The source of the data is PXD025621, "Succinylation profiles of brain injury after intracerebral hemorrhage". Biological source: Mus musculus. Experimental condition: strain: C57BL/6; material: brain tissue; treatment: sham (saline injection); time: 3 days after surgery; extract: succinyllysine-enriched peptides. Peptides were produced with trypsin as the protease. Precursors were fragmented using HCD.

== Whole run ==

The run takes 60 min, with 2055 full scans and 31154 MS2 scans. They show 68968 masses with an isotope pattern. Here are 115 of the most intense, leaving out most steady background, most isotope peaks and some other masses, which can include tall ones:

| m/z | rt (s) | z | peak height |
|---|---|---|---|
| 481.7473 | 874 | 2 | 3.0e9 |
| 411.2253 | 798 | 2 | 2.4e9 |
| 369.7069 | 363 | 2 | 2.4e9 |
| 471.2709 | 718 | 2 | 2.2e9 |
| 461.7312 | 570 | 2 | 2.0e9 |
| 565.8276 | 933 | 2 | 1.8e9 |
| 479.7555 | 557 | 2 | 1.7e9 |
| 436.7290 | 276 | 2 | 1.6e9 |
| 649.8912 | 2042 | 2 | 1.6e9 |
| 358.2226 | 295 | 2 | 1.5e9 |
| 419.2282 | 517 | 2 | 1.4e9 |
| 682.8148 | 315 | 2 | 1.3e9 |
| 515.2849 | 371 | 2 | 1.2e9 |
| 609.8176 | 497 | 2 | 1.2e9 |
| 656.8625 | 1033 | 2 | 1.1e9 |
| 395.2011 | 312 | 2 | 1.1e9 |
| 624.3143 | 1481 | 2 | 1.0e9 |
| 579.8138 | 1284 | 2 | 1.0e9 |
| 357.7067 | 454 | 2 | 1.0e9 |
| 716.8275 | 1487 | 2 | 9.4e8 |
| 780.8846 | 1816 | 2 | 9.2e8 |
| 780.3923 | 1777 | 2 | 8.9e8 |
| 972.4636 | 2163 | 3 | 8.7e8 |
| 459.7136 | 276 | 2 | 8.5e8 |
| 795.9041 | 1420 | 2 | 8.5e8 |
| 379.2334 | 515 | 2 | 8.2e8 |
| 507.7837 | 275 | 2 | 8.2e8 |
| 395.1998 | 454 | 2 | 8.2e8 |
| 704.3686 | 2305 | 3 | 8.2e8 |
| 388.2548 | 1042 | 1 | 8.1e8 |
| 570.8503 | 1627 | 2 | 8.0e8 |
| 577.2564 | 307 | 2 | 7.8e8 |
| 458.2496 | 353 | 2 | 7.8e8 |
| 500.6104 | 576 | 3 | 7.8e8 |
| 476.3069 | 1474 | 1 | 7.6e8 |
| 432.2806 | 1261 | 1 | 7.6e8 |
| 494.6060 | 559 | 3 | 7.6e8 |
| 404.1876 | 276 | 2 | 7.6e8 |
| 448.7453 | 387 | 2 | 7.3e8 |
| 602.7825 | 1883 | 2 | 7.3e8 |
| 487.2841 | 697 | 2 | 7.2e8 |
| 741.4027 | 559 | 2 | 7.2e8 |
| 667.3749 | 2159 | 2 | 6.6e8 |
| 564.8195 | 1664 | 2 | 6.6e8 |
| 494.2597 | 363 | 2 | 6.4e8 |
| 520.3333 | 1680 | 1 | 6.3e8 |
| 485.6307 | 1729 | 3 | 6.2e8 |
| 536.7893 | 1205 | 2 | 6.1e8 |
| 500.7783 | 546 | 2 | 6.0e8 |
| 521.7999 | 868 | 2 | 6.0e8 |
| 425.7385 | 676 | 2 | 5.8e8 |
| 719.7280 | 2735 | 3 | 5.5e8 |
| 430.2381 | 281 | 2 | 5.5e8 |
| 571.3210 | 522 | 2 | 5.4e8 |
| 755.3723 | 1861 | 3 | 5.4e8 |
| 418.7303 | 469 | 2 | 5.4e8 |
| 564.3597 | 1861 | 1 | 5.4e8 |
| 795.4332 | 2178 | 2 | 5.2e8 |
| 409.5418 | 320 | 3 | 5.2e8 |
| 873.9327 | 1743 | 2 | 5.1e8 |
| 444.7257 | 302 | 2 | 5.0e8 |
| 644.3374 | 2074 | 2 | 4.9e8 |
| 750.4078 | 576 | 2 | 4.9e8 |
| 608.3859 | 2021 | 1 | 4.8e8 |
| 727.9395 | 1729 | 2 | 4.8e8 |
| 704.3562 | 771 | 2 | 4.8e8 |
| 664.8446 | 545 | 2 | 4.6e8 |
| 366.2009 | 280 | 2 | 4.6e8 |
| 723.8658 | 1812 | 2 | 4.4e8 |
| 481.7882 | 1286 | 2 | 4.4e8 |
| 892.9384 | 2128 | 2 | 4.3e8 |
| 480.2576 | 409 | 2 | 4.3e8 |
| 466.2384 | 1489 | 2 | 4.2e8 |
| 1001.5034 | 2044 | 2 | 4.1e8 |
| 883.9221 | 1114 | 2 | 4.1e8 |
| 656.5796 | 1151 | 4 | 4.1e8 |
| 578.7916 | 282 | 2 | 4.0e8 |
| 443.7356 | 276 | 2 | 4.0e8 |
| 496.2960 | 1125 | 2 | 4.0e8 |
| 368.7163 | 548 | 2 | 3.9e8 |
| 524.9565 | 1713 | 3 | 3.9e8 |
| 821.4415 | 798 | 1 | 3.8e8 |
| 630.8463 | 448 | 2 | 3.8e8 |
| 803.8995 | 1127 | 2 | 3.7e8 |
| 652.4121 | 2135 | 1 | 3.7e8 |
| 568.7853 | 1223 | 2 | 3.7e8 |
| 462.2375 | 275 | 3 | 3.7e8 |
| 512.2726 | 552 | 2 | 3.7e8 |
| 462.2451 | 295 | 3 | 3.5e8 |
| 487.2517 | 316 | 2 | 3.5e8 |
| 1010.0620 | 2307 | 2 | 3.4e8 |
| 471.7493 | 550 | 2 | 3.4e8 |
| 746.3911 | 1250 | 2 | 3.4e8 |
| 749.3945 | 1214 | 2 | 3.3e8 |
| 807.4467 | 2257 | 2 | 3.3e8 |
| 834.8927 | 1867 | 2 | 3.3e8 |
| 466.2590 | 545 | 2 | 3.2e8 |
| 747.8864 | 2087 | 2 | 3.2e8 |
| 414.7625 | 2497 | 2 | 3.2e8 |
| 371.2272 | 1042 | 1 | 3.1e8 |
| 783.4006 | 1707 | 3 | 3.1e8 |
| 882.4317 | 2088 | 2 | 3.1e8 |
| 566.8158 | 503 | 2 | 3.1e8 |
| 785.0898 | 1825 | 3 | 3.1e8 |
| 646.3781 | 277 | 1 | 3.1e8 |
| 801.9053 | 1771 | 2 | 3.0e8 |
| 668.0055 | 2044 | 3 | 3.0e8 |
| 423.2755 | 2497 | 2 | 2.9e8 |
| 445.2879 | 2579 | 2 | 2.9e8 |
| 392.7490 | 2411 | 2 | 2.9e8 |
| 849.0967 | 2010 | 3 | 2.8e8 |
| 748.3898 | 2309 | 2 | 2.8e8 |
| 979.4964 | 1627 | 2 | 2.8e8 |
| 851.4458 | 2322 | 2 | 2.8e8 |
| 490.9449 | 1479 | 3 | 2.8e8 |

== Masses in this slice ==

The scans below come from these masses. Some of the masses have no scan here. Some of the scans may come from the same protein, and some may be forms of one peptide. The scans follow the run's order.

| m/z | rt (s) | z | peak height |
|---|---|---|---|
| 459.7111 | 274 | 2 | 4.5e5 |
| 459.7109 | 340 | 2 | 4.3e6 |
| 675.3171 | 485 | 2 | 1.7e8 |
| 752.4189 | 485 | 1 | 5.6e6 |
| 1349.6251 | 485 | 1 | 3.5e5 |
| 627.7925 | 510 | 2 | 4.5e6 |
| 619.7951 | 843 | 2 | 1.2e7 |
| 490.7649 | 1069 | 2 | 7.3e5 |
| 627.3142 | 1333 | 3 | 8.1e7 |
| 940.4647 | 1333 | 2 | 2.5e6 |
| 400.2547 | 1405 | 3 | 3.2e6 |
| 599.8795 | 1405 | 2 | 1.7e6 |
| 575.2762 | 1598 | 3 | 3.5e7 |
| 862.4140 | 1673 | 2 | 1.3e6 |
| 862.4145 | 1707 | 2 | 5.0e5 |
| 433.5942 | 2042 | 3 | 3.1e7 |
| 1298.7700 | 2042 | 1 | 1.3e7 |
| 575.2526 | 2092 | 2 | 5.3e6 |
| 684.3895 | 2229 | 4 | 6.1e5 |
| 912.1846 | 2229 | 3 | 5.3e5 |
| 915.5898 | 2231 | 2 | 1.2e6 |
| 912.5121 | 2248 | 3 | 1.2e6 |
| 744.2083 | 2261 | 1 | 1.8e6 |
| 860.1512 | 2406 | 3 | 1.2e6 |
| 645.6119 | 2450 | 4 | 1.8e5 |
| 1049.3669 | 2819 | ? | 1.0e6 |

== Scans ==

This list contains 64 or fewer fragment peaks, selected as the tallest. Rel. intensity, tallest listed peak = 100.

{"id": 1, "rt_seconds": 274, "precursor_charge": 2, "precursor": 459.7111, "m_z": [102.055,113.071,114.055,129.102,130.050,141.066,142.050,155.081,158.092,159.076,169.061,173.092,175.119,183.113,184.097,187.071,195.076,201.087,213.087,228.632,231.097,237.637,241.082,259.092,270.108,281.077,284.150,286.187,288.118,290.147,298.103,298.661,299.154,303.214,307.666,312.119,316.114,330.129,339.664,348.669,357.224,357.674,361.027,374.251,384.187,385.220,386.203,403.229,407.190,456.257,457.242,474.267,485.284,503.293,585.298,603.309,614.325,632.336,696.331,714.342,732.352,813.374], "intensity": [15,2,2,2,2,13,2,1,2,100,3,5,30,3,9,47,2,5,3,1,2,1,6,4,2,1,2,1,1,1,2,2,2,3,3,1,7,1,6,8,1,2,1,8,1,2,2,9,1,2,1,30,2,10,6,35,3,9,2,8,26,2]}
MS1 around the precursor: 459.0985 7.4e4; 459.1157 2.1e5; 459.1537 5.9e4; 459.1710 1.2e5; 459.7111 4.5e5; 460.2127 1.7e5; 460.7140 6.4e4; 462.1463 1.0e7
Top candidate: DAEEAK(+100.02)R, probability 99%
Marked peaks: 102.055 is immonium E | 158.092 is y1-NH3 | 159.076 is a2 | 169.061 is b2-H2O | 173.092 is int AE-CO | 175.119 is y1 | 187.071 is b2 | 201.087 is int AE | 231.097 is int EE-CO | 241.082 is int EE-H2O | 259.092 is int EE | 288.118 is a3 | 298.103 is b3-H2O | 312.119 is int AEE-H2O | 316.114 is b3 | 330.129 is int AEE | 357.674 is y5-H2O^2+ | 385.220 is y2-H2O | 386.203 is y2-NH3 | 403.229 is y2 | 456.257 is y3-H2O | 457.242 is y3-NH3 | 474.267 is y3 | 585.298 is y4-H2O | 603.309 is y4 | 714.342 is y5-H2O | 732.352 is y5

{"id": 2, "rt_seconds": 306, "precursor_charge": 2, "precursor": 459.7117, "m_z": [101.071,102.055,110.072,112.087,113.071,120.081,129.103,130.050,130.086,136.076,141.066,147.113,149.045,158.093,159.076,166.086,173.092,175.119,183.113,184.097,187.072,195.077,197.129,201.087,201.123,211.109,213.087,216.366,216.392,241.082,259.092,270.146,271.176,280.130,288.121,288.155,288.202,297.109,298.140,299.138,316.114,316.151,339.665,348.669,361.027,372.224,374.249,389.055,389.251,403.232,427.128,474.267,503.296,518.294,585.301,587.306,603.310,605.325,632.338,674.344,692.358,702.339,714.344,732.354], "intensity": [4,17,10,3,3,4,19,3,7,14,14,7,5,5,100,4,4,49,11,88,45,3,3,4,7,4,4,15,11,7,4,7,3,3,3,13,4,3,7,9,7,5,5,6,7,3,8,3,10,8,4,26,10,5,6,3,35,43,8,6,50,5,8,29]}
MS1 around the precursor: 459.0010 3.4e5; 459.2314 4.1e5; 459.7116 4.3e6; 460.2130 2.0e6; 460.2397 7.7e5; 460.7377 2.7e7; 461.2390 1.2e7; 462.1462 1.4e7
Same precursor as scan 1. Shared peaks include scan 1's b2, b3, y1, y2, y3, y4 and y5.
Top candidate: DAEEAK(+100.02)R, probability 98%
Marked peaks: 102.055 is immonium E | 112.087 is immonium R-NH3 | 158.093 is y1-NH3 | 159.076 is a2 | 175.119 is y1 | 187.072 is b2 | 288.121 is a3 | 316.114 is b3 | 403.232 is y2 | 474.267 is y3 | 585.301 is y4-H2O | 603.310 is y4 | 714.344 is y5-H2O | 732.354 is y5

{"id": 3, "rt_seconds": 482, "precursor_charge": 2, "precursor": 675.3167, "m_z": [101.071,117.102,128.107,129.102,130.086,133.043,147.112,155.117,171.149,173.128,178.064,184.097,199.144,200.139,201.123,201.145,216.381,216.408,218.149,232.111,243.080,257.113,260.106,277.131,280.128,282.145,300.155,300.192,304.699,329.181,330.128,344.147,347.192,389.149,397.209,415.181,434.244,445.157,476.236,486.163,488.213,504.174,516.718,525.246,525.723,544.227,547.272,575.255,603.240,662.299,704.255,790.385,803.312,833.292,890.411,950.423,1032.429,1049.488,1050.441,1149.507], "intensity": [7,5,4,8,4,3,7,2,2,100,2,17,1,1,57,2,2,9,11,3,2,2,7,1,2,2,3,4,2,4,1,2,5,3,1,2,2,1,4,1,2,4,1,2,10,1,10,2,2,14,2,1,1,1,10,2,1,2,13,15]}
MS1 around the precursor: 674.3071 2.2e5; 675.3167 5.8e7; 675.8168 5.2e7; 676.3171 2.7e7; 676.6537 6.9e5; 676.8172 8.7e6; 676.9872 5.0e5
Top candidate: TVVC(+57.02)K(+100.02)DAEEAK, probability 90%
Marked peaks: 129.102 is y1-H2O | 130.086 is y1-NH3 | 133.043 is immonium C(cam) | 147.112 is y1 | 171.149 is int VV-CO | 173.128 is a2 | 199.144 is int VV | 200.139 is y2-H2O | 201.123 is b2 | 218.149 is y2 | 232.111 is int VC(+57.02)-CO | 260.106 is int VC(+57.02) | 300.192 is b3 | 329.181 is y3-H2O | 330.128 is int AEE | 344.147 is int K(+100.02)D | 347.192 is y3 | 389.149 is int C(+57.02)K(+100.02) | 415.181 is int K(+100.02)DA | 445.157 is int DAEE | 476.236 is y4 | 504.174 is int C(+57.02)K(+100.02)D | 516.718 is y8-H2O^2+ | 525.723 is y8^2+ | 544.227 is int K(+100.02)DAE | 547.272 is y5 | 575.255 is y9^2+ | 603.240 is int VC(+57.02)K(+100.02)D | 662.299 is y6 | 890.411 is y7 | 1032.429 is y8-H2O | 1050.441 is y8 | 1149.507 is y9

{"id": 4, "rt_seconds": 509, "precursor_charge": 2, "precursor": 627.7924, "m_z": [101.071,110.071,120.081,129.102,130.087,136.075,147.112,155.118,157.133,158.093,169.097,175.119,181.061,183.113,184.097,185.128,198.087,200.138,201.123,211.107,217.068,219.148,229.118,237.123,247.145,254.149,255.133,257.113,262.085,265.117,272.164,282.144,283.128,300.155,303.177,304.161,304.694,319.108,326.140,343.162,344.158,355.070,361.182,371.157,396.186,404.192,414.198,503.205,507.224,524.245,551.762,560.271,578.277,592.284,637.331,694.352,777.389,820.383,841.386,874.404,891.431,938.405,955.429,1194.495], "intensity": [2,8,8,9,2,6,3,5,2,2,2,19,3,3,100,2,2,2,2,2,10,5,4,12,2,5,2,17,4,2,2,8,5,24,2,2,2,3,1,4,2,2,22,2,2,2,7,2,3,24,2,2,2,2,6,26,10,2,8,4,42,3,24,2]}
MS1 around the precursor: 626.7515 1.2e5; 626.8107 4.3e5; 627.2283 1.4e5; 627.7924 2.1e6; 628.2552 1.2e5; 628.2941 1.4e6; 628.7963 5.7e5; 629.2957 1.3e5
Top candidate: AK(+100.02)NM(+15.99)GLYGER, probability 90%
Marked peaks: 136.075 is immonium Y | 158.093 is y1-NH3 | 175.119 is y1 | 272.164 is a2 | 282.144 is b2-H2O | 283.128 is b2-NH3 | 300.155 is b2 | 304.161 is y2 | 319.108 is int NM(+15.99)G | 344.158 is y3-NH3 | 361.182 is y3 | 396.186 is b3-H2O | 414.198 is b3 | 507.224 is y4-NH3 | 524.245 is y4 | 637.331 is y5 | 694.352 is y6 | 777.389 is y7-CH4SO | 841.386 is y7 | 891.431 is y8-CH4SO | 938.405 is y8-NH3 | 955.429 is y8

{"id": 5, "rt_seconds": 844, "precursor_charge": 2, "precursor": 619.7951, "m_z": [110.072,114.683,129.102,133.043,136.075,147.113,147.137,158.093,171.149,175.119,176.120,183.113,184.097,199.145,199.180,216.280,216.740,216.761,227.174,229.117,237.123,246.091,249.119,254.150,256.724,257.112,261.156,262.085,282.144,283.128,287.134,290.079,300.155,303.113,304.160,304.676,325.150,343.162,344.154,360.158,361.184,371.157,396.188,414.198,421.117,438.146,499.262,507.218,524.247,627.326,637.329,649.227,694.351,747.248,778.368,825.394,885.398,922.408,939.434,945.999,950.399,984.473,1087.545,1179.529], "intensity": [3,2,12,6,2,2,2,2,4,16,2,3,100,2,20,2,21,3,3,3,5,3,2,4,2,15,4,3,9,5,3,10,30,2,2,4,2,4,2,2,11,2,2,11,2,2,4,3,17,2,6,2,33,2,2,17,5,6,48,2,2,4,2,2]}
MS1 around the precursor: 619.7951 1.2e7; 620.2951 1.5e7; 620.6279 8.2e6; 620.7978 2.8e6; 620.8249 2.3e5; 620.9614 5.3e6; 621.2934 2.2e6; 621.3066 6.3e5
Relative to scan 4, the neutral mass is about 15.99 Da lighter. Shared peaks include that scan's b2, b3, y1, y2, y3, y4, y5 and y6. Moved by the same mass: that scan's y7 to 825.394, y8 to 939.434.
Top candidate: AK(+100.02)NMGLYGER, probability 90%
Marked peaks: 136.075 is immonium Y | 158.093 is y1-NH3 | 175.119 is y1 | 176.120 is y1 iso1 | 246.091 is int NM | 282.144 is b2-H2O | 283.128 is b2-NH3 | 287.134 is y2-NH3 | 300.155 is b2 | 303.113 is int NMG | 304.160 is y2 | 343.162 is int K(+100.02)N | 344.154 is y3-NH3 | 361.184 is y3 | 396.188 is b3-H2O | 414.198 is b3 | 507.218 is y4-NH3 | 524.247 is y4 | 637.329 is y5 | 694.351 is y6 | 825.394 is y7 | 922.408 is y8-NH3 | 939.434 is y8

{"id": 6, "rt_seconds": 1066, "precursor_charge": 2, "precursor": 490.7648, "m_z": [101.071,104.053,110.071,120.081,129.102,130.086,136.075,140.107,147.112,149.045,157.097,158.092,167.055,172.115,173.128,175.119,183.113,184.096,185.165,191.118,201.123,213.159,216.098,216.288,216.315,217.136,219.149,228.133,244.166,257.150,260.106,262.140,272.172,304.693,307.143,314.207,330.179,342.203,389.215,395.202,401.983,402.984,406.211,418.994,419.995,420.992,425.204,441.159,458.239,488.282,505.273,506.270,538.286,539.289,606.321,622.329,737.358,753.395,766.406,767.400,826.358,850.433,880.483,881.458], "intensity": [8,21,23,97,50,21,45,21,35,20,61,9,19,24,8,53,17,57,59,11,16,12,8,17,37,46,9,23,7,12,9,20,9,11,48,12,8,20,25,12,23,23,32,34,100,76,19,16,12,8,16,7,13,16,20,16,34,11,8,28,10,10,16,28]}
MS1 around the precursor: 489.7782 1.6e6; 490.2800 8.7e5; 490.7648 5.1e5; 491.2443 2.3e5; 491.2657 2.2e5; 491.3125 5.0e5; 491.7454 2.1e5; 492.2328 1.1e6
Top candidate: VGAFTVVC(+57.02)K, probability 99%
Marked peaks: 120.081 is immonium F | 129.102 is a2 | 130.086 is y1-NH3 | 147.112 is y1 | 157.097 is b2 | 228.133 is b3 | 307.143 is y2 | 406.211 is y3 | 458.239 is b5-H2O | 505.273 is y4 | 606.321 is y5 | 753.395 is y6 | 881.458 is y8

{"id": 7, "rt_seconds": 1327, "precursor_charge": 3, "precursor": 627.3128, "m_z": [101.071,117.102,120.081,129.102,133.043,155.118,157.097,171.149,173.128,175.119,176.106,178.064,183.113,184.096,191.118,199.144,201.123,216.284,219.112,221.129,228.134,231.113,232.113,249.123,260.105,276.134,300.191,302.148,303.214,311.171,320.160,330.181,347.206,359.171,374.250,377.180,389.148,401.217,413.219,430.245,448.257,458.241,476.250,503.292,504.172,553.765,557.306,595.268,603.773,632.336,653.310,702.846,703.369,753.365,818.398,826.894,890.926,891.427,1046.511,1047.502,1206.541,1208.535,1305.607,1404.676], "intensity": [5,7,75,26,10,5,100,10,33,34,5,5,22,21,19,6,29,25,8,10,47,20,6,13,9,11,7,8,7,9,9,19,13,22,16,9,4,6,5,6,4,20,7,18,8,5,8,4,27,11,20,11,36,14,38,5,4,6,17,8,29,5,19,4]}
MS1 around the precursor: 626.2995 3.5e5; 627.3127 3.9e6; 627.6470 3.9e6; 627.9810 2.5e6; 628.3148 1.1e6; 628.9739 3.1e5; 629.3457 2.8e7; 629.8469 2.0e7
Relative to scan 6, this peptide measures about 899.40 Da heavier. Recurring here: scan 6's b2 and b3. Shifted by that mass: that scan's y1 to 1046.511 (y8 here), y2 to 1206.541 (y9 here), y3 to 1305.607 (y10 here), y4 to 1404.676 (y11 here).
Top candidate: VGAFTVVC(+57.02)K(+100.02)DAEEAKR, probability 99%
Marked peaks: 120.081 is immonium F | 129.102 is a2 | 133.043 is immonium C(cam) | 157.097 is b2 | 171.149 is int VV-CO | 173.128 is int TV-CO | 175.119 is y1 | 183.113 is int TV-H2O | 191.118 is int AF-CO | 199.144 is int VV | 201.123 is int TV | 219.112 is int AF | 221.129 is int FT-CO | 228.134 is b3 | 231.113 is int FT-H2O | 232.113 is int VC(+57.02)-CO | 249.123 is int FT | 260.105 is int VC(+57.02) | 276.134 is int GAF | 300.191 is int TVV | 302.148 is int AFT-H2O | 303.214 is y2 | 320.160 is int AFT | 374.250 is y3 | 377.180 is int GAFT | 389.148 is int C(+57.02)K(+100.02) | 448.257 is a5 | 458.241 is b5-H2O | 476.250 is b5 | 503.292 is y4 | 504.172 is int C(+57.02)K(+100.02)D | 557.306 is b6-H2O | 603.773 is y9^2+ | 632.336 is y5 | 653.310 is y10^2+ | 702.846 is y11^2+ | 703.369 is y6 | 753.365 is y12^2+ | 818.398 is y7 | 826.894 is y13^2+ | 890.926 is y15^2+ | 891.427 is y15^2+ iso1 | 1046.511 is y8 | 1206.541 is y9 | 1305.607 is y10 | 1404.676 is y11

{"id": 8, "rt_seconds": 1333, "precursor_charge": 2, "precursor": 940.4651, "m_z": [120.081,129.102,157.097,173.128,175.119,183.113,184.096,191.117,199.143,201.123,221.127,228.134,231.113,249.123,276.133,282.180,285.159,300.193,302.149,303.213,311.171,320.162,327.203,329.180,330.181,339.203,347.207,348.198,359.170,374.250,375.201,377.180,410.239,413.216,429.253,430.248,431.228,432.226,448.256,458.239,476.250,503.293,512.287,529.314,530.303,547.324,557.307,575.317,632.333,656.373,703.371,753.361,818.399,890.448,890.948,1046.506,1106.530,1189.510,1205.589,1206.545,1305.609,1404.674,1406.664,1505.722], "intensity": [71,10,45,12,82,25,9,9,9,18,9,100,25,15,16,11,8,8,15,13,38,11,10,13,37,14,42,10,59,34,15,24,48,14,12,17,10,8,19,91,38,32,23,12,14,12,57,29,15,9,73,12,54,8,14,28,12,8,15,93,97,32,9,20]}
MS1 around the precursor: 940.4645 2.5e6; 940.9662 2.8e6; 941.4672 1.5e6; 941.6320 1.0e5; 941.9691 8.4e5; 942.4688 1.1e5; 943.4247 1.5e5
The same neutral mass as scan 7, in a different charge state and at about the same time. The peaks in common include that scan's y5, y6, y7, y8, y9, y10, y11 and y12^2+.
Top candidate: VGAFTVVC(+57.02)K(+100.02)DAEEAKR, probability 99%
Marked peaks: 120.081 is immonium F | 129.102 is a2 | 157.097 is b2 | 173.128 is int TV-CO | 175.119 is y1 | 183.113 is int TV-H2O | 199.143 is int VV | 201.123 is int TV | 221.127 is int FT-CO | 228.134 is b3 | 231.113 is int FT-H2O | 249.123 is int FT | 276.133 is int GAF | 282.180 is int TVV-H2O | 300.193 is int TVV | 302.149 is int AFT-H2O | 303.213 is y2 | 311.171 is int EAK-H2O | 320.162 is int AFT | 329.180 is int EAK | 347.207 is a4 | 374.250 is y3 | 375.201 is b4 | 377.180 is int GAFT | 448.256 is a5 | 458.239 is b5-H2O | 476.250 is b5 | 503.293 is y4 | 547.324 is a6 | 557.307 is b6-H2O | 575.317 is b6 | 632.333 is y5 | 656.373 is b7-H2O | 703.371 is y6 | 753.361 is y12^2+ | 818.399 is y7 | 1046.506 is y8 | 1189.510 is y9-NH3 | 1206.545 is y9 | 1305.609 is y10 | 1404.674 is y11 | 1505.722 is y12

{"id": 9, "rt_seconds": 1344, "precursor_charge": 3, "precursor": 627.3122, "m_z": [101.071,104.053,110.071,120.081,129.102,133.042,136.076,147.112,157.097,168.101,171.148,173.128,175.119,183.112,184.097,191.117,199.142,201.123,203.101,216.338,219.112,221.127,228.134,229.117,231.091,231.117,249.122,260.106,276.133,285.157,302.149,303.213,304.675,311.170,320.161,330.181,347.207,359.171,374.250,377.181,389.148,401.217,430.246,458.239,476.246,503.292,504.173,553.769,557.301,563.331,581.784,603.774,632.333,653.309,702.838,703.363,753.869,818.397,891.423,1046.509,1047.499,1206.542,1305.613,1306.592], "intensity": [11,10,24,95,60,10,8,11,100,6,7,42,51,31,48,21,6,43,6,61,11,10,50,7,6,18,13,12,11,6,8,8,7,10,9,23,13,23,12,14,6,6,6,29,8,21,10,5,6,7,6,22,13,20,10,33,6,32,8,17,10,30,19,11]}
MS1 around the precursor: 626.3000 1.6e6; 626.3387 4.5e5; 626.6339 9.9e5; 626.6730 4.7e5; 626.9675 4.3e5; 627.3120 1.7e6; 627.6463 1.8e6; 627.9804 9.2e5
Same neutral mass as scan 8, in a different charge state and at about the same time. The peaks in common include scan 8's y2, y3, y4, y5, y7, y8, y9 and y10.
Top candidate: VGAFTVVC(+57.02)K(+100.02)DAEEAKR, probability 99%
Marked peaks: 120.081 is immonium F | 129.102 is a2 | 133.042 is immonium C(cam) | 157.097 is b2 | 171.148 is int VV-CO | 173.128 is int TV-CO | 175.119 is y1 | 183.112 is int TV-H2O | 191.117 is int AF-CO | 199.142 is int VV | 201.123 is int TV | 219.112 is int AF | 221.127 is int FT-CO | 228.134 is b3 | 249.122 is int FT | 260.106 is int VC(+57.02) | 276.133 is int GAF | 302.149 is int AFT-H2O | 303.213 is y2 | 320.161 is int AFT | 359.171 is int VVC(+57.02) | 374.250 is y3 | 377.181 is int GAFT | 389.148 is int C(+57.02)K(+100.02) | 458.239 is b5-H2O | 476.246 is b5 | 503.292 is y4 | 504.173 is int C(+57.02)K(+100.02)D | 557.301 is b6-H2O | 603.774 is y9^2+ | 632.333 is y5 | 653.309 is y10^2+ | 702.838 is y11^2+ | 818.397 is y7 | 1046.509 is y8 | 1206.542 is y9 | 1305.613 is y10

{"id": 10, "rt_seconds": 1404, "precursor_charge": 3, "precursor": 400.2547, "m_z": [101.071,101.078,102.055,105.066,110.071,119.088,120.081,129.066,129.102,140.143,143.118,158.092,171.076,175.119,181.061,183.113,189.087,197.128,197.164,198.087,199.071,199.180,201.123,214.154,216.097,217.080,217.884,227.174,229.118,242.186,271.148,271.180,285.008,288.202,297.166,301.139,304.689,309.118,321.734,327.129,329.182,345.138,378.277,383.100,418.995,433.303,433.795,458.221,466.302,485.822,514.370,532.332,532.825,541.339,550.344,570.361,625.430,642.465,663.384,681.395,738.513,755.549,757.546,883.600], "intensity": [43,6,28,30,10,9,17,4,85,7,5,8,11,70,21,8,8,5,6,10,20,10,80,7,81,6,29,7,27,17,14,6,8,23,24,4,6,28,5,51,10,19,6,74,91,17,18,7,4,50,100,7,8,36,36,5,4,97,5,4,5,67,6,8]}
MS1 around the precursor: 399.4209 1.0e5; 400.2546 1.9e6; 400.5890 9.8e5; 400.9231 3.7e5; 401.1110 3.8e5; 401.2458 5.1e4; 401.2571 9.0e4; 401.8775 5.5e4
Top candidate: VESQLKILIR, probability 99%
Marked peaks: 101.071 is immonium Q | 102.055 is immonium E | 158.092 is y1-NH3 | 175.119 is y1 | 189.087 is int ES-CO | 198.087 is int SQ-H2O | 199.071 is int ES-H2O | 199.180 is int IL-CO | 201.123 is a2 | 216.097 is int SQ | 217.080 is int ES | 227.174 is int IL | 229.118 is b2 | 242.186 is int LK | 288.202 is y2 | 321.734 is y5^2+ | 327.129 is int ESQ-H2O | 329.182 is int SQL | 345.138 is int ESQ | 378.277 is y6^2+ | 433.795 is y7-NH3^2+ | 458.221 is int ESQL | 485.822 is y8^2+ | 514.370 is y4 | 541.339 is y9-H2O^2+ | 550.344 is y9^2+ | 642.465 is y5 | 755.549 is y6 | 883.600 is y7

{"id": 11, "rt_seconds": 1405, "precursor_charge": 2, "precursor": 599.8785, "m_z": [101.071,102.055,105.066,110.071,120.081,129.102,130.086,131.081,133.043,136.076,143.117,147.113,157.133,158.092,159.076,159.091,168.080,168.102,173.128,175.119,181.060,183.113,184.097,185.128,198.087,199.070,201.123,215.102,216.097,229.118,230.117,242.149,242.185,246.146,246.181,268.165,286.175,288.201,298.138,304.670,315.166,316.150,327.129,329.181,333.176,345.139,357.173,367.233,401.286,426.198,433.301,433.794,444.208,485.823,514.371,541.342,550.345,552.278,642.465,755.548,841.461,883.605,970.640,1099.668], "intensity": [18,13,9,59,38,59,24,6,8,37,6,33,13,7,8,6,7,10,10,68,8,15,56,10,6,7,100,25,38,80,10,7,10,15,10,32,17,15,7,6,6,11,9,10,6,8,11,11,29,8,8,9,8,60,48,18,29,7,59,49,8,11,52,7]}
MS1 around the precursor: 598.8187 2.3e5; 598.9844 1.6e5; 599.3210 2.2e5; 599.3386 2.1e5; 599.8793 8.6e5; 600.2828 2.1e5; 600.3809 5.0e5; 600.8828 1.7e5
The same neutral mass as scan 10, at another charge and at about the same time. The peaks in common include that scan's y1, y2, y4, y5, y6, y7, y8^2+ and y9^2+.
Top candidate: VESQLKILIR, probability 99%
Marked peaks: 101.071 is immonium Q | 102.055 is immonium E | 158.092 is y1-NH3 | 175.119 is y1 | 198.087 is int SQ-H2O | 201.123 is a2 | 216.097 is int SQ | 229.118 is b2 | 242.149 is int QL | 242.185 is int LK | 288.201 is y2 | 298.138 is b3-H2O | 316.150 is b3 | 327.129 is int ESQ-H2O | 329.181 is int SQL | 345.139 is int ESQ | 401.286 is y3 | 426.198 is b4-H2O | 433.794 is y7-NH3^2+ | 444.208 is b4 | 485.823 is y8^2+ | 514.371 is y4 | 541.342 is y9-H2O^2+ | 550.345 is y9^2+ | 642.465 is y5 | 755.548 is y6 | 883.605 is y7 | 970.640 is y8

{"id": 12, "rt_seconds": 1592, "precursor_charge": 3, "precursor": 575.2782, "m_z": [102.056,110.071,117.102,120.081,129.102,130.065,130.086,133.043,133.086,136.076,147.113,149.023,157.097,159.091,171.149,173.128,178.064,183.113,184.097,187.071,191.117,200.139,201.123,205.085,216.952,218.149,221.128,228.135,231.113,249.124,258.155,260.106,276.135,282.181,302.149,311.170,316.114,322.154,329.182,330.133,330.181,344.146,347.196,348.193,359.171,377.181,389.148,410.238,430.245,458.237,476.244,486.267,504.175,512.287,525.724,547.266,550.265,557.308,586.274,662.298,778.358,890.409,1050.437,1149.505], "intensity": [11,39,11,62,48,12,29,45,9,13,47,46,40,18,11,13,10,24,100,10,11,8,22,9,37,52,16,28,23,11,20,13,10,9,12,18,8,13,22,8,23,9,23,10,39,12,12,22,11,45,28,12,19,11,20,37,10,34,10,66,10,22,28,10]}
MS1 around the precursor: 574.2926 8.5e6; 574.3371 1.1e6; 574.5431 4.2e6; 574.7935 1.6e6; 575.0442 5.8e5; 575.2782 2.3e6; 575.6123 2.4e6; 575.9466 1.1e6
Relative to scan 9, this peptide measures about 156.10 Da lighter. The peaks in common include scan 9's b2, b3 and b5. Moved by the same mass: that scan's y2 to 147.113 (y1 here), y3 to 218.149 (y2 here), y4 to 347.196 (y3 here), y7 to 662.298 (y6 here), y8 to 890.409 (y7 here).
Top candidate: VGAFTVVC(+57.02)K(+100.02)DAEEAK, probability 99%
Marked peaks: 102.056 is immonium E | 120.081 is immonium F | 129.102 is a2 | 130.086 is y1-NH3 | 133.043 is immonium C(cam) | 147.113 is y1 | 157.097 is b2 | 187.071 is int DA | 200.139 is a3 | 201.123 is y2-NH3 | 218.149 is y2 | 221.128 is int FT-CO | 228.135 is b3 | 231.113 is int FT-H2O | 249.124 is int FT | 260.106 is int VC(+57.02) | 276.135 is int GAF | 316.114 is int DAE | 329.182 is y3-H2O | 330.181 is int FTV-H2O | 344.146 is int K(+100.02)D | 347.196 is y3 | 348.193 is int FTV | 377.181 is int GAFT | 389.148 is int C(+57.02)K(+100.02) | 458.237 is b5-H2O | 476.244 is b5 | 504.175 is int C(+57.02)K(+100.02)D | 525.724 is y8^2+ | 547.266 is y5 | 557.308 is b6-H2O | 662.298 is y6 | 890.409 is y7 | 1050.437 is y8 | 1149.505 is y9

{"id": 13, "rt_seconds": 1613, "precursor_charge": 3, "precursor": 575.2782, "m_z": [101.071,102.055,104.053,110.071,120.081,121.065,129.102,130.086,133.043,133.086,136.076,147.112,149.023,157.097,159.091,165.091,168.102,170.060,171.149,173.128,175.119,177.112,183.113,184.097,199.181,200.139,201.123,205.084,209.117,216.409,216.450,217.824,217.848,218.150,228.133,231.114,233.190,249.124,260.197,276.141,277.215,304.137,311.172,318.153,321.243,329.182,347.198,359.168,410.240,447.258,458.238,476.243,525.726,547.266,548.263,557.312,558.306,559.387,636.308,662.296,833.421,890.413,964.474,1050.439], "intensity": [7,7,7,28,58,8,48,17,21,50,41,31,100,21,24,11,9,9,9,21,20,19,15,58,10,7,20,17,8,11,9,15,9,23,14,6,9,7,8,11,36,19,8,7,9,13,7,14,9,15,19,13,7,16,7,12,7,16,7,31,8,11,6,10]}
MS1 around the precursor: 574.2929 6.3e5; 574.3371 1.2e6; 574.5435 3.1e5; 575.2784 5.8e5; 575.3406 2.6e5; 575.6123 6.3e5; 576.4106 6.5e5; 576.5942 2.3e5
The same precursor as scan 12 and at about the same time. Shared peaks include scan 12's y1, y2, y3, y5, y6, y7, y8 and y8^2+.
Top candidate: VGAFTVVC(+57.02)K(+100.02)DAEEAK, probability 99%
Marked peaks: 102.055 is immonium E | 120.081 is immonium F | 129.102 is a2 | 130.086 is y1-NH3 | 133.043 is immonium C(cam) | 147.112 is y1 | 157.097 is b2 | 200.139 is a3 | 201.123 is y2-NH3 | 218.150 is y2 | 228.133 is b3 | 329.182 is y3-H2O | 347.198 is y3 | 447.258 is int FTVV | 458.238 is b5-H2O | 476.243 is b5 | 525.726 is y8^2+ | 547.266 is y5 | 557.312 is b6-H2O | 662.296 is y6 | 890.413 is y7 | 1050.439 is y8

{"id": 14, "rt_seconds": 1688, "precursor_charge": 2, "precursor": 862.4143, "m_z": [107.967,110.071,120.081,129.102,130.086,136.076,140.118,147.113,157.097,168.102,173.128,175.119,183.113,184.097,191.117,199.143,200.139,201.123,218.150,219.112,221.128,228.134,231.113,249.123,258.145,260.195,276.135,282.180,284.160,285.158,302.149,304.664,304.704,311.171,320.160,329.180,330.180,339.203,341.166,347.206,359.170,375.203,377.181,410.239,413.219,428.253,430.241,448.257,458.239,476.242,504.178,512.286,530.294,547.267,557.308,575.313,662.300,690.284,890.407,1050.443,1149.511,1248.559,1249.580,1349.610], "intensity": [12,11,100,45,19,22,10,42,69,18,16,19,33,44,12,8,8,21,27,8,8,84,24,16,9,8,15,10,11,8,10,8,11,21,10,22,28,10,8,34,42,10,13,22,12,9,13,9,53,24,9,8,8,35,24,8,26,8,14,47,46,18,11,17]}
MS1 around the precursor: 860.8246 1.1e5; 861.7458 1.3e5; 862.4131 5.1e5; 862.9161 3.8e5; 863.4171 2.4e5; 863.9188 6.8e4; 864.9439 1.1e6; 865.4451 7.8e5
The same neutral mass as scan 12, in a different charge state, but 2 min later. Recurring here: scan 12's b5, y1, y2, y5, y6, y7, y8 and y9.
Top candidate: VGAFTVVC(+57.02)K(+100.02)DAEEAK, probability 99%
Marked peaks: 120.081 is immonium F | 129.102 is a2 | 130.086 is y1-NH3 | 147.113 is y1 | 157.097 is b2 | 191.117 is int AF-CO | 199.143 is int VV | 200.139 is a3 | 201.123 is y2-NH3 | 218.150 is y2 | 219.112 is int AF | 221.128 is int FT-CO | 228.134 is b3 | 231.113 is int FT-H2O | 249.123 is int FT | 276.135 is int GAF | 302.149 is int AFT-H2O | 320.160 is int AFT | 329.180 is y3-H2O | 347.206 is a4 | 375.203 is b4 | 377.181 is int GAFT | 448.257 is a5 | 458.239 is b5-H2O | 476.242 is b5 | 504.178 is int C(+57.02)K(+100.02)D | 547.267 is y5 | 557.308 is b6-H2O | 575.313 is b6 | 662.300 is y6 | 890.407 is y7 | 1050.443 is y8 | 1149.511 is y9 | 1248.559 is y10 | 1349.610 is y11

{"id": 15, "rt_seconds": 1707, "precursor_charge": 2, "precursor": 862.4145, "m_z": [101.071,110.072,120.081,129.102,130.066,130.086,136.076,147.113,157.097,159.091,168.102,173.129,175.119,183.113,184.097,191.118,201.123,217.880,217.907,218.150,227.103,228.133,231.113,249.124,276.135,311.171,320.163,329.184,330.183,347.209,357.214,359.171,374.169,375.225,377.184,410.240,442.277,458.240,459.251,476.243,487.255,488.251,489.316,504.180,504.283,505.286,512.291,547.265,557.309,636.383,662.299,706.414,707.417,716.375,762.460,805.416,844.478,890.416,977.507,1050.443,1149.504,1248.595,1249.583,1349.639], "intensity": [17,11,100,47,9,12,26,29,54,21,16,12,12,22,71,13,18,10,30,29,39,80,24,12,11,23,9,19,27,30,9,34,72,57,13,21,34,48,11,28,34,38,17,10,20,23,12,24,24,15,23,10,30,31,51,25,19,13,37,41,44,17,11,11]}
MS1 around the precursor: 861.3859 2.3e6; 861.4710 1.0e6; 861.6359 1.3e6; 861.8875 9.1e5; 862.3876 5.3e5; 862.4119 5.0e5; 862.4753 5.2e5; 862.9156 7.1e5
Same precursor as scan 14 and at about the same time. Recurring here: scan 14's y1, y2, y5, y6, y7, y8, y9 and y11.
Top candidate: VGAFTVVC(+57.02)K(+100.02)DAEEAK, probability 99%
Marked peaks: 120.081 is immonium F | 129.102 is a2 | 130.086 is y1-NH3 | 147.113 is y1 | 157.097 is b2 | 201.123 is y2-NH3 | 218.150 is y2 | 228.133 is b3 | 276.135 is int GAF | 320.163 is int AFT | 329.184 is y3-H2O | 377.184 is int GAFT | 458.240 is b5-H2O | 476.243 is b5 | 547.265 is y5 | 557.309 is b6-H2O | 662.299 is y6 | 890.416 is y7 | 1050.443 is y8 | 1149.504 is y9 | 1248.595 is b11 | 1349.639 is y11

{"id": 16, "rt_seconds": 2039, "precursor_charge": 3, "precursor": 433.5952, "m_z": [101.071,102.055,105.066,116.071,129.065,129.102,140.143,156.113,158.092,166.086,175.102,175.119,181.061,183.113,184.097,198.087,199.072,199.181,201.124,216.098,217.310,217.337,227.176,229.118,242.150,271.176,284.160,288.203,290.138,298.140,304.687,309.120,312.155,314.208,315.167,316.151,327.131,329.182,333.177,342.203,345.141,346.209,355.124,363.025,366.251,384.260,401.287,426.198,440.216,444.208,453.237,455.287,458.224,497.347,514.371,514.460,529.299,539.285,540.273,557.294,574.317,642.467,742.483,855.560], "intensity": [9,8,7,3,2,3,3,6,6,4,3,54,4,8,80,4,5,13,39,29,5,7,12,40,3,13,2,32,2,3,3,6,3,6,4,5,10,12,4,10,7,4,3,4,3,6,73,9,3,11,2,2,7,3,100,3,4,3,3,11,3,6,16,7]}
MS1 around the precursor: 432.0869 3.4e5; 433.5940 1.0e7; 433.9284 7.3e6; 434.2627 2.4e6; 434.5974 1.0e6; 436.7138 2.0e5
Compared with scan 11, the neutral mass is about 100.02 Da heavier. Recurring here: that scan's b2, b3, b4, y1, y2, y3 and y4. Moved by the same mass: that scan's y5 to 742.483, y6 to 855.560.
Top candidate: VESQLK(+100.02)ILIR, probability 90%
Marked peaks: 101.071 is immonium Q | 102.055 is immonium E | 158.092 is y1-NH3 | 175.119 is y1 | 198.087 is int SQ-H2O | 199.181 is int IL-CO | 201.124 is a2 | 216.098 is int SQ | 227.176 is int IL | 229.118 is b2 | 242.150 is int QL | 271.176 is y2-NH3 | 288.203 is y2 | 298.140 is b3-H2O | 314.208 is int LK(+100.02)-CO | 316.151 is b3 | 327.131 is int ESQ-H2O | 329.182 is int SQL | 342.203 is int LK(+100.02) | 345.141 is int ESQ | 384.260 is y3-NH3 | 401.287 is y3 | 426.198 is b4-H2O | 444.208 is b4 | 455.287 is int LK(+100.02)I | 458.224 is int ESQL | 497.347 is y4-NH3 | 514.371 is y4 | 529.299 is a5 | 539.285 is b5-H2O | 557.294 is b5 | 742.483 is y5 | 855.560 is y6

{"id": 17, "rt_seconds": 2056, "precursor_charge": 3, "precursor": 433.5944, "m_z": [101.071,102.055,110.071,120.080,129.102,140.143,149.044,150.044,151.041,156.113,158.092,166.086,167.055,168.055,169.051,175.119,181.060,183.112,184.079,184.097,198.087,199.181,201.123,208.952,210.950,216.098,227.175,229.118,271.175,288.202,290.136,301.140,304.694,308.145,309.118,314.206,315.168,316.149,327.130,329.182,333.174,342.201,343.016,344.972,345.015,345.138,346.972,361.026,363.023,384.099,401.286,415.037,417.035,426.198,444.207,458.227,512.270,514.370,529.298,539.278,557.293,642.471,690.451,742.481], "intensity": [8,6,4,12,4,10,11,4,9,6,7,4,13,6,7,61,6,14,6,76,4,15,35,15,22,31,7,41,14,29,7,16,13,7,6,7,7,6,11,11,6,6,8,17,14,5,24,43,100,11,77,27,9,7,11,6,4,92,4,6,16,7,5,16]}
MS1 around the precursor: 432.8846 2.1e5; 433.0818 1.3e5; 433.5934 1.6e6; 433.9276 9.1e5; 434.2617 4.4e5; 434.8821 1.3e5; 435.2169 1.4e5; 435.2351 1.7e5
Same precursor as scan 16 and at about the same time. Recurring here: scan 16's b3, b4, b5, y1, y2, y3, y4 and y5.
Top candidate: VESQLK(+100.02)ILIR, probability 90%
Marked peaks: 101.071 is immonium Q | 102.055 is immonium E | 158.092 is y1-NH3 | 175.119 is y1 | 201.123 is a2 | 229.118 is b2 | 271.175 is y2-NH3 | 288.202 is y2 | 316.149 is b3 | 327.130 is int ESQ-H2O | 329.182 is int SQL | 345.138 is int ESQ | 401.286 is y3 | 426.198 is b4-H2O | 444.207 is b4 | 458.227 is int ESQL | 514.370 is y4 | 529.298 is a5 | 539.278 is b5-H2O | 557.293 is b5 | 742.481 is y5

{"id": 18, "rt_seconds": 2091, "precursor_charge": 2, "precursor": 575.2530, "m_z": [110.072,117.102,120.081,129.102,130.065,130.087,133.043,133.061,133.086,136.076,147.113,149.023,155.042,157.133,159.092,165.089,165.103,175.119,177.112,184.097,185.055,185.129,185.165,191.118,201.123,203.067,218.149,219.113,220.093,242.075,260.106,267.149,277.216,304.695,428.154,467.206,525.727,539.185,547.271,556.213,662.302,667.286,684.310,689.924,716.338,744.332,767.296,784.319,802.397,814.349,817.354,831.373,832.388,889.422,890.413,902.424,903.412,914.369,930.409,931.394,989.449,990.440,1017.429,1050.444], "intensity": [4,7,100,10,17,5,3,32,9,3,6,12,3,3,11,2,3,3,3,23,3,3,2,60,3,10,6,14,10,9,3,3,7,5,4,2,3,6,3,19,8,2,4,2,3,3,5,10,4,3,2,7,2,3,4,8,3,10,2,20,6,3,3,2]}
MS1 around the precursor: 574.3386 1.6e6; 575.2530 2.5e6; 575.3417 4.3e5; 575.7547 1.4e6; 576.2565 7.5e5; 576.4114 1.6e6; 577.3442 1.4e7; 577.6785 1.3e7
Top candidate: VC(+57.02)K(+100.02)DAEEAK, probability 40%
Marked peaks: 129.102 is y1-H2O | 130.087 is y1-NH3 | 133.043 is immonium C(cam) | 147.113 is y1 | 201.123 is y2-NH3 | 218.149 is y2 | 260.106 is b2 | 525.727 is y8^2+ | 547.271 is y5 | 662.302 is y6 | 890.413 is y7 | 914.369 is b7-H2O | 1050.444 is y8

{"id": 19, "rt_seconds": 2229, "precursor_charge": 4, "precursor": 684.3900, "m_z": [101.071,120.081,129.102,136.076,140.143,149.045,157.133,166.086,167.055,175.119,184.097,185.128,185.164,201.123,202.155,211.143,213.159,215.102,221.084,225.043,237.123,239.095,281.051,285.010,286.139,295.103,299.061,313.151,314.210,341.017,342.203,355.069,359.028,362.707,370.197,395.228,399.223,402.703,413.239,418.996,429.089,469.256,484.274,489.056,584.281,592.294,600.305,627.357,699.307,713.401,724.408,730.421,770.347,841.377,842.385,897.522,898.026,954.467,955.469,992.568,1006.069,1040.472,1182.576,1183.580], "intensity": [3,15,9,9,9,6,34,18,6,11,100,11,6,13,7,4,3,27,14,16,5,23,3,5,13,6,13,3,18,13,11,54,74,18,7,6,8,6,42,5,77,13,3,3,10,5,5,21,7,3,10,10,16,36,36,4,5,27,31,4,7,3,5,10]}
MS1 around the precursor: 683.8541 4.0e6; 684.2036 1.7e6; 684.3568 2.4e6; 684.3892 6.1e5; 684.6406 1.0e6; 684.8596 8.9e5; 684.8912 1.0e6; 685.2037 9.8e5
Top candidate: RVESQLK(+100.02)ILIRPLYSNPPLNGAR, probability 90%
Marked peaks: 101.071 is immonium Q | 120.081 is b2-NH3^2+ | 136.076 is immonium Y | 175.119 is y1 | 362.707 is y7^2+ | 600.305 is b5 | 627.357 is y6 | 724.408 is y7 | 897.522 is y16^2+ | 898.026 is y16^2+ iso1 | 1006.069 is b16^2+

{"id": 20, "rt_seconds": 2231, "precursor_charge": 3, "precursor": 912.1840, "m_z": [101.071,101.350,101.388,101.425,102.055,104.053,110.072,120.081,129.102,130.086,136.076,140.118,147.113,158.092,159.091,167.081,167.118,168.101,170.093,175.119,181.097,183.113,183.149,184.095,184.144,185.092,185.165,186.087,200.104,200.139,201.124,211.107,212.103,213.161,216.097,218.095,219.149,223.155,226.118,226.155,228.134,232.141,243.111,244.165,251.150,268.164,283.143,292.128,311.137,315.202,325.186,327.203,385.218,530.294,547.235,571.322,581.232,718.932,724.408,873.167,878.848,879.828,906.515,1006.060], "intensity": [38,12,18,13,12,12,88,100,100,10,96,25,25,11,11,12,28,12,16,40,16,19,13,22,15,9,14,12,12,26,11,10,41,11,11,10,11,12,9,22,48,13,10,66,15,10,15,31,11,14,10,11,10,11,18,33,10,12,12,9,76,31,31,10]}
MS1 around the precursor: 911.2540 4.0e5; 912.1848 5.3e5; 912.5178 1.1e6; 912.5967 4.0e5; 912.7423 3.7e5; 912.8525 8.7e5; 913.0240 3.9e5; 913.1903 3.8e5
The same neutral mass as scan 19, in a different charge state and at about the same time. Recurring here: that scan's b16^2+, y1 and y7.
Top candidate: RVESQLK(+100.02)ILIRPLYSNPPLNGAR, probability 60%
Marked peaks: 101.071 is immonium Q | 102.055 is immonium E | 120.081 is b2-NH3^2+ | 136.076 is immonium Y | 158.092 is y1-NH3 | 175.119 is y1 | 325.186 is int PLN | 385.218 is b3 | 718.932 is b11^2+ | 724.408 is y7 | 906.515 is precursor-NH3^3+ | 1006.060 is b16^2+

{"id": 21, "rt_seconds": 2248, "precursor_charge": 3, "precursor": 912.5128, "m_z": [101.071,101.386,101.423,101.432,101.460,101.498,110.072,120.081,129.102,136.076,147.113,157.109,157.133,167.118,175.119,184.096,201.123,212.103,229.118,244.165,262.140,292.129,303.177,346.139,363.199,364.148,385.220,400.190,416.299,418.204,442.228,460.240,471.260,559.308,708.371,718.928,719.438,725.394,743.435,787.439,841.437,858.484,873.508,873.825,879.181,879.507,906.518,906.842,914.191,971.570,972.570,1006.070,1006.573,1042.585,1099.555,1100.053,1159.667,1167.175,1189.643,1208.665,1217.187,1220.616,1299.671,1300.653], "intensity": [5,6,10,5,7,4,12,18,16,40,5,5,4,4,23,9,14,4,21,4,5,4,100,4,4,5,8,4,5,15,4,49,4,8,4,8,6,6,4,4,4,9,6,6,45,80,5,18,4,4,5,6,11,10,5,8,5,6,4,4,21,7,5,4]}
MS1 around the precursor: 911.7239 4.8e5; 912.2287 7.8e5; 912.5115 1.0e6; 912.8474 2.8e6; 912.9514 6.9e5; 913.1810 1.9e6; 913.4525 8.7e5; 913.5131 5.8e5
Top candidate: none found

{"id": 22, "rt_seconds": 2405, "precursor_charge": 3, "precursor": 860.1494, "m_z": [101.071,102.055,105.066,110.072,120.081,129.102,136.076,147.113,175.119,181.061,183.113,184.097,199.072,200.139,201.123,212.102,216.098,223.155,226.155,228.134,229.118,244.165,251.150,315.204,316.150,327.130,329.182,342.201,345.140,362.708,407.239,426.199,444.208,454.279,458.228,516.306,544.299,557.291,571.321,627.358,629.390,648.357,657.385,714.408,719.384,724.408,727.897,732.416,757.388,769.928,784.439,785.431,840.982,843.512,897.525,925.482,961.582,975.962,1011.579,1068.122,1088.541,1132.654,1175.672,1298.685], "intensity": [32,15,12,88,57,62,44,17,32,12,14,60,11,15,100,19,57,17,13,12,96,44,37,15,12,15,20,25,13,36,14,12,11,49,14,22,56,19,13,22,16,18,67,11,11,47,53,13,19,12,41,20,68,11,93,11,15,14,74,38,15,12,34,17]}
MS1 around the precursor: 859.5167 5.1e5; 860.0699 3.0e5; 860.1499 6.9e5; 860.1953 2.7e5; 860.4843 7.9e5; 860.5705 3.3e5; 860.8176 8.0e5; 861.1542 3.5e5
Relative to scan 19, the neutral mass is about 156.10 Da lighter. Recurring here: that scan's y1, y6, y7, y7^2+ and y16^2+. Moved by the same mass: scan 19's b5 to 444.208 (b4 here).
Top candidate: VESQLK(+100.02)ILIRPLYSNPPLNGAR, probability 99%
Marked peaks: 101.071 is immonium Q | 102.055 is immonium E | 136.076 is immonium Y | 175.119 is y1 | 200.139 is int LN-CO | 201.123 is a2 | 212.102 is int NP | 216.098 is int SQ | 228.134 is int LN | 229.118 is b2 | 316.150 is b3 | 327.130 is int ESQ-H2O | 329.182 is int SQL | 342.201 is int LK(+100.02) | 345.140 is int ESQ | 362.708 is y7^2+ | 426.199 is b4-H2O | 444.208 is b4 | 557.291 is b5 | 627.358 is y6 | 719.384 is y13-NH3^2+ | 724.408 is y7 | 727.897 is y13^2+ | 784.439 is y14^2+ | 840.982 is y15^2+ | 897.525 is y16^2+ | 925.482 is y9 | 1011.579 is b8 | 1068.122 is y18^2+ | 1088.541 is y10 | 1175.672 is y20^2+ | 1298.685 is y12

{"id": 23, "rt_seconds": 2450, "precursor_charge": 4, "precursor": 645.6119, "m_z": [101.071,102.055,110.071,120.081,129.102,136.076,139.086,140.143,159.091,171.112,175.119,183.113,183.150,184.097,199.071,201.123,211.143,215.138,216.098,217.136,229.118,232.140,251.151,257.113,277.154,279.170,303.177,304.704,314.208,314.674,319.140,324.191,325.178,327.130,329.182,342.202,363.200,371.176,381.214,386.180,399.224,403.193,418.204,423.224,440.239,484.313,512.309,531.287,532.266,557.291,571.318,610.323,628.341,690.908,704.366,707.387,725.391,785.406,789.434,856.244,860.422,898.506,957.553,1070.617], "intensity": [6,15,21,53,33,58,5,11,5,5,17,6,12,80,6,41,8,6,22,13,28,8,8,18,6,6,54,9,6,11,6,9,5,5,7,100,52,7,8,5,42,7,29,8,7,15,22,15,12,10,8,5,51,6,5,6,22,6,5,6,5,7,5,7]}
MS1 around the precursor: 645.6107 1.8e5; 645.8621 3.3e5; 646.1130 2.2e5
Top candidate: VESQLK(+100.02)ILIRPLYSNPPLN(+0.98)GAR, probability 30%
Marked peaks: 101.071 is immonium Q | 102.055 is immonium E | 136.076 is immonium Y | 175.119 is y1 | 201.123 is a2 | 229.118 is b2 | 303.177 is y3 | 314.674 is y6^2+ | 329.182 is int SQL | 363.200 is y7^2+ | 418.204 is y4 | 423.224 is int PPLN(+0.98) | 531.287 is y5 | 557.291 is b5 | 628.341 is y6 | 725.391 is y7 | 785.406 is b6

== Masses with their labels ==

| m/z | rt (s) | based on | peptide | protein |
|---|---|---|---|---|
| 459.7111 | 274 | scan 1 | DAEEAK(+100.02)R | Got2 |
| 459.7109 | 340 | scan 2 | DAEEAK(+100.02)R | Got2 |
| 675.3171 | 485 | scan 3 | TVVC(+57.02)K(+100.02)DAEEAK | Got2 |
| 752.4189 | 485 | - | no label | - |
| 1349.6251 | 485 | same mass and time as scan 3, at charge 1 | TVVC(+57.02)K(+100.02)DAEEAK | Got2 |
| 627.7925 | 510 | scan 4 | AK(+100.02)NM(+15.99)GLYGER | Got2 |
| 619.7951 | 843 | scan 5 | AK(+100.02)NMGLYGER | Got2 |
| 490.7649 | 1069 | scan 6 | VGAFTVVC(+57.02)K | Got2 |
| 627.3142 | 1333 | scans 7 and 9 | VGAFTVVC(+57.02)K(+100.02)DAEEAKR | Got2 |
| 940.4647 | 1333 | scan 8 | VGAFTVVC(+57.02)K(+100.02)DAEEAKR | Got2 |
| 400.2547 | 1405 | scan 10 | VESQLKILIR | Got2 |
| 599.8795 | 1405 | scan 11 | VESQLKILIR | Got2 |
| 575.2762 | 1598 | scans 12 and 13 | VGAFTVVC(+57.02)K(+100.02)DAEEAK | Got2 |
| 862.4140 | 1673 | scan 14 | VGAFTVVC(+57.02)K(+100.02)DAEEAK | Got2 |
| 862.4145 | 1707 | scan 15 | VGAFTVVC(+57.02)K(+100.02)DAEEAK | Got2 |
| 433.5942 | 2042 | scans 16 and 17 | VESQLK(+100.02)ILIR | Got2 |
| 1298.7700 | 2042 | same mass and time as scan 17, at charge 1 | VESQLK(+100.02)ILIR | Got2 |
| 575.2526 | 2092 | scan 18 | VC(+57.02)K(+100.02)DAEEAK (only a guess) | Got2, if the peptide is right |
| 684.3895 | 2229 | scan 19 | RVESQLK(+100.02)ILIRPLYSNPPLNGAR | Got2 |
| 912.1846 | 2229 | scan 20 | RVESQLK(+100.02)ILIRPLYSNPPLNGAR (uncertain) | Got2, if the peptide is right |
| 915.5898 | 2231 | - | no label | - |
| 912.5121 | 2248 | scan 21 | no label | - |
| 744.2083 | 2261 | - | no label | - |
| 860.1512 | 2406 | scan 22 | VESQLK(+100.02)ILIRPLYSNPPLNGAR | Got2 |
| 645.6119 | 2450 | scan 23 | VESQLK(+100.02)ILIRPLYSNPPLN(+0.98)GAR (only a guess) | Got2, if the peptide is right |
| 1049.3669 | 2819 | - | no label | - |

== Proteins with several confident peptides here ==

- Scans 1, 2, 3, 4, 5, 6, 7, 8, 9, 10, 11, 12, 13, 14, 15, 16, 17, 19 and 22: 9 peptides of Aspartate aminotransferase, mitochondrial (Got2, P05202). These scans cover residues 278-325 of its 430 residues. Scans 18, 20 and 23 may belong here too.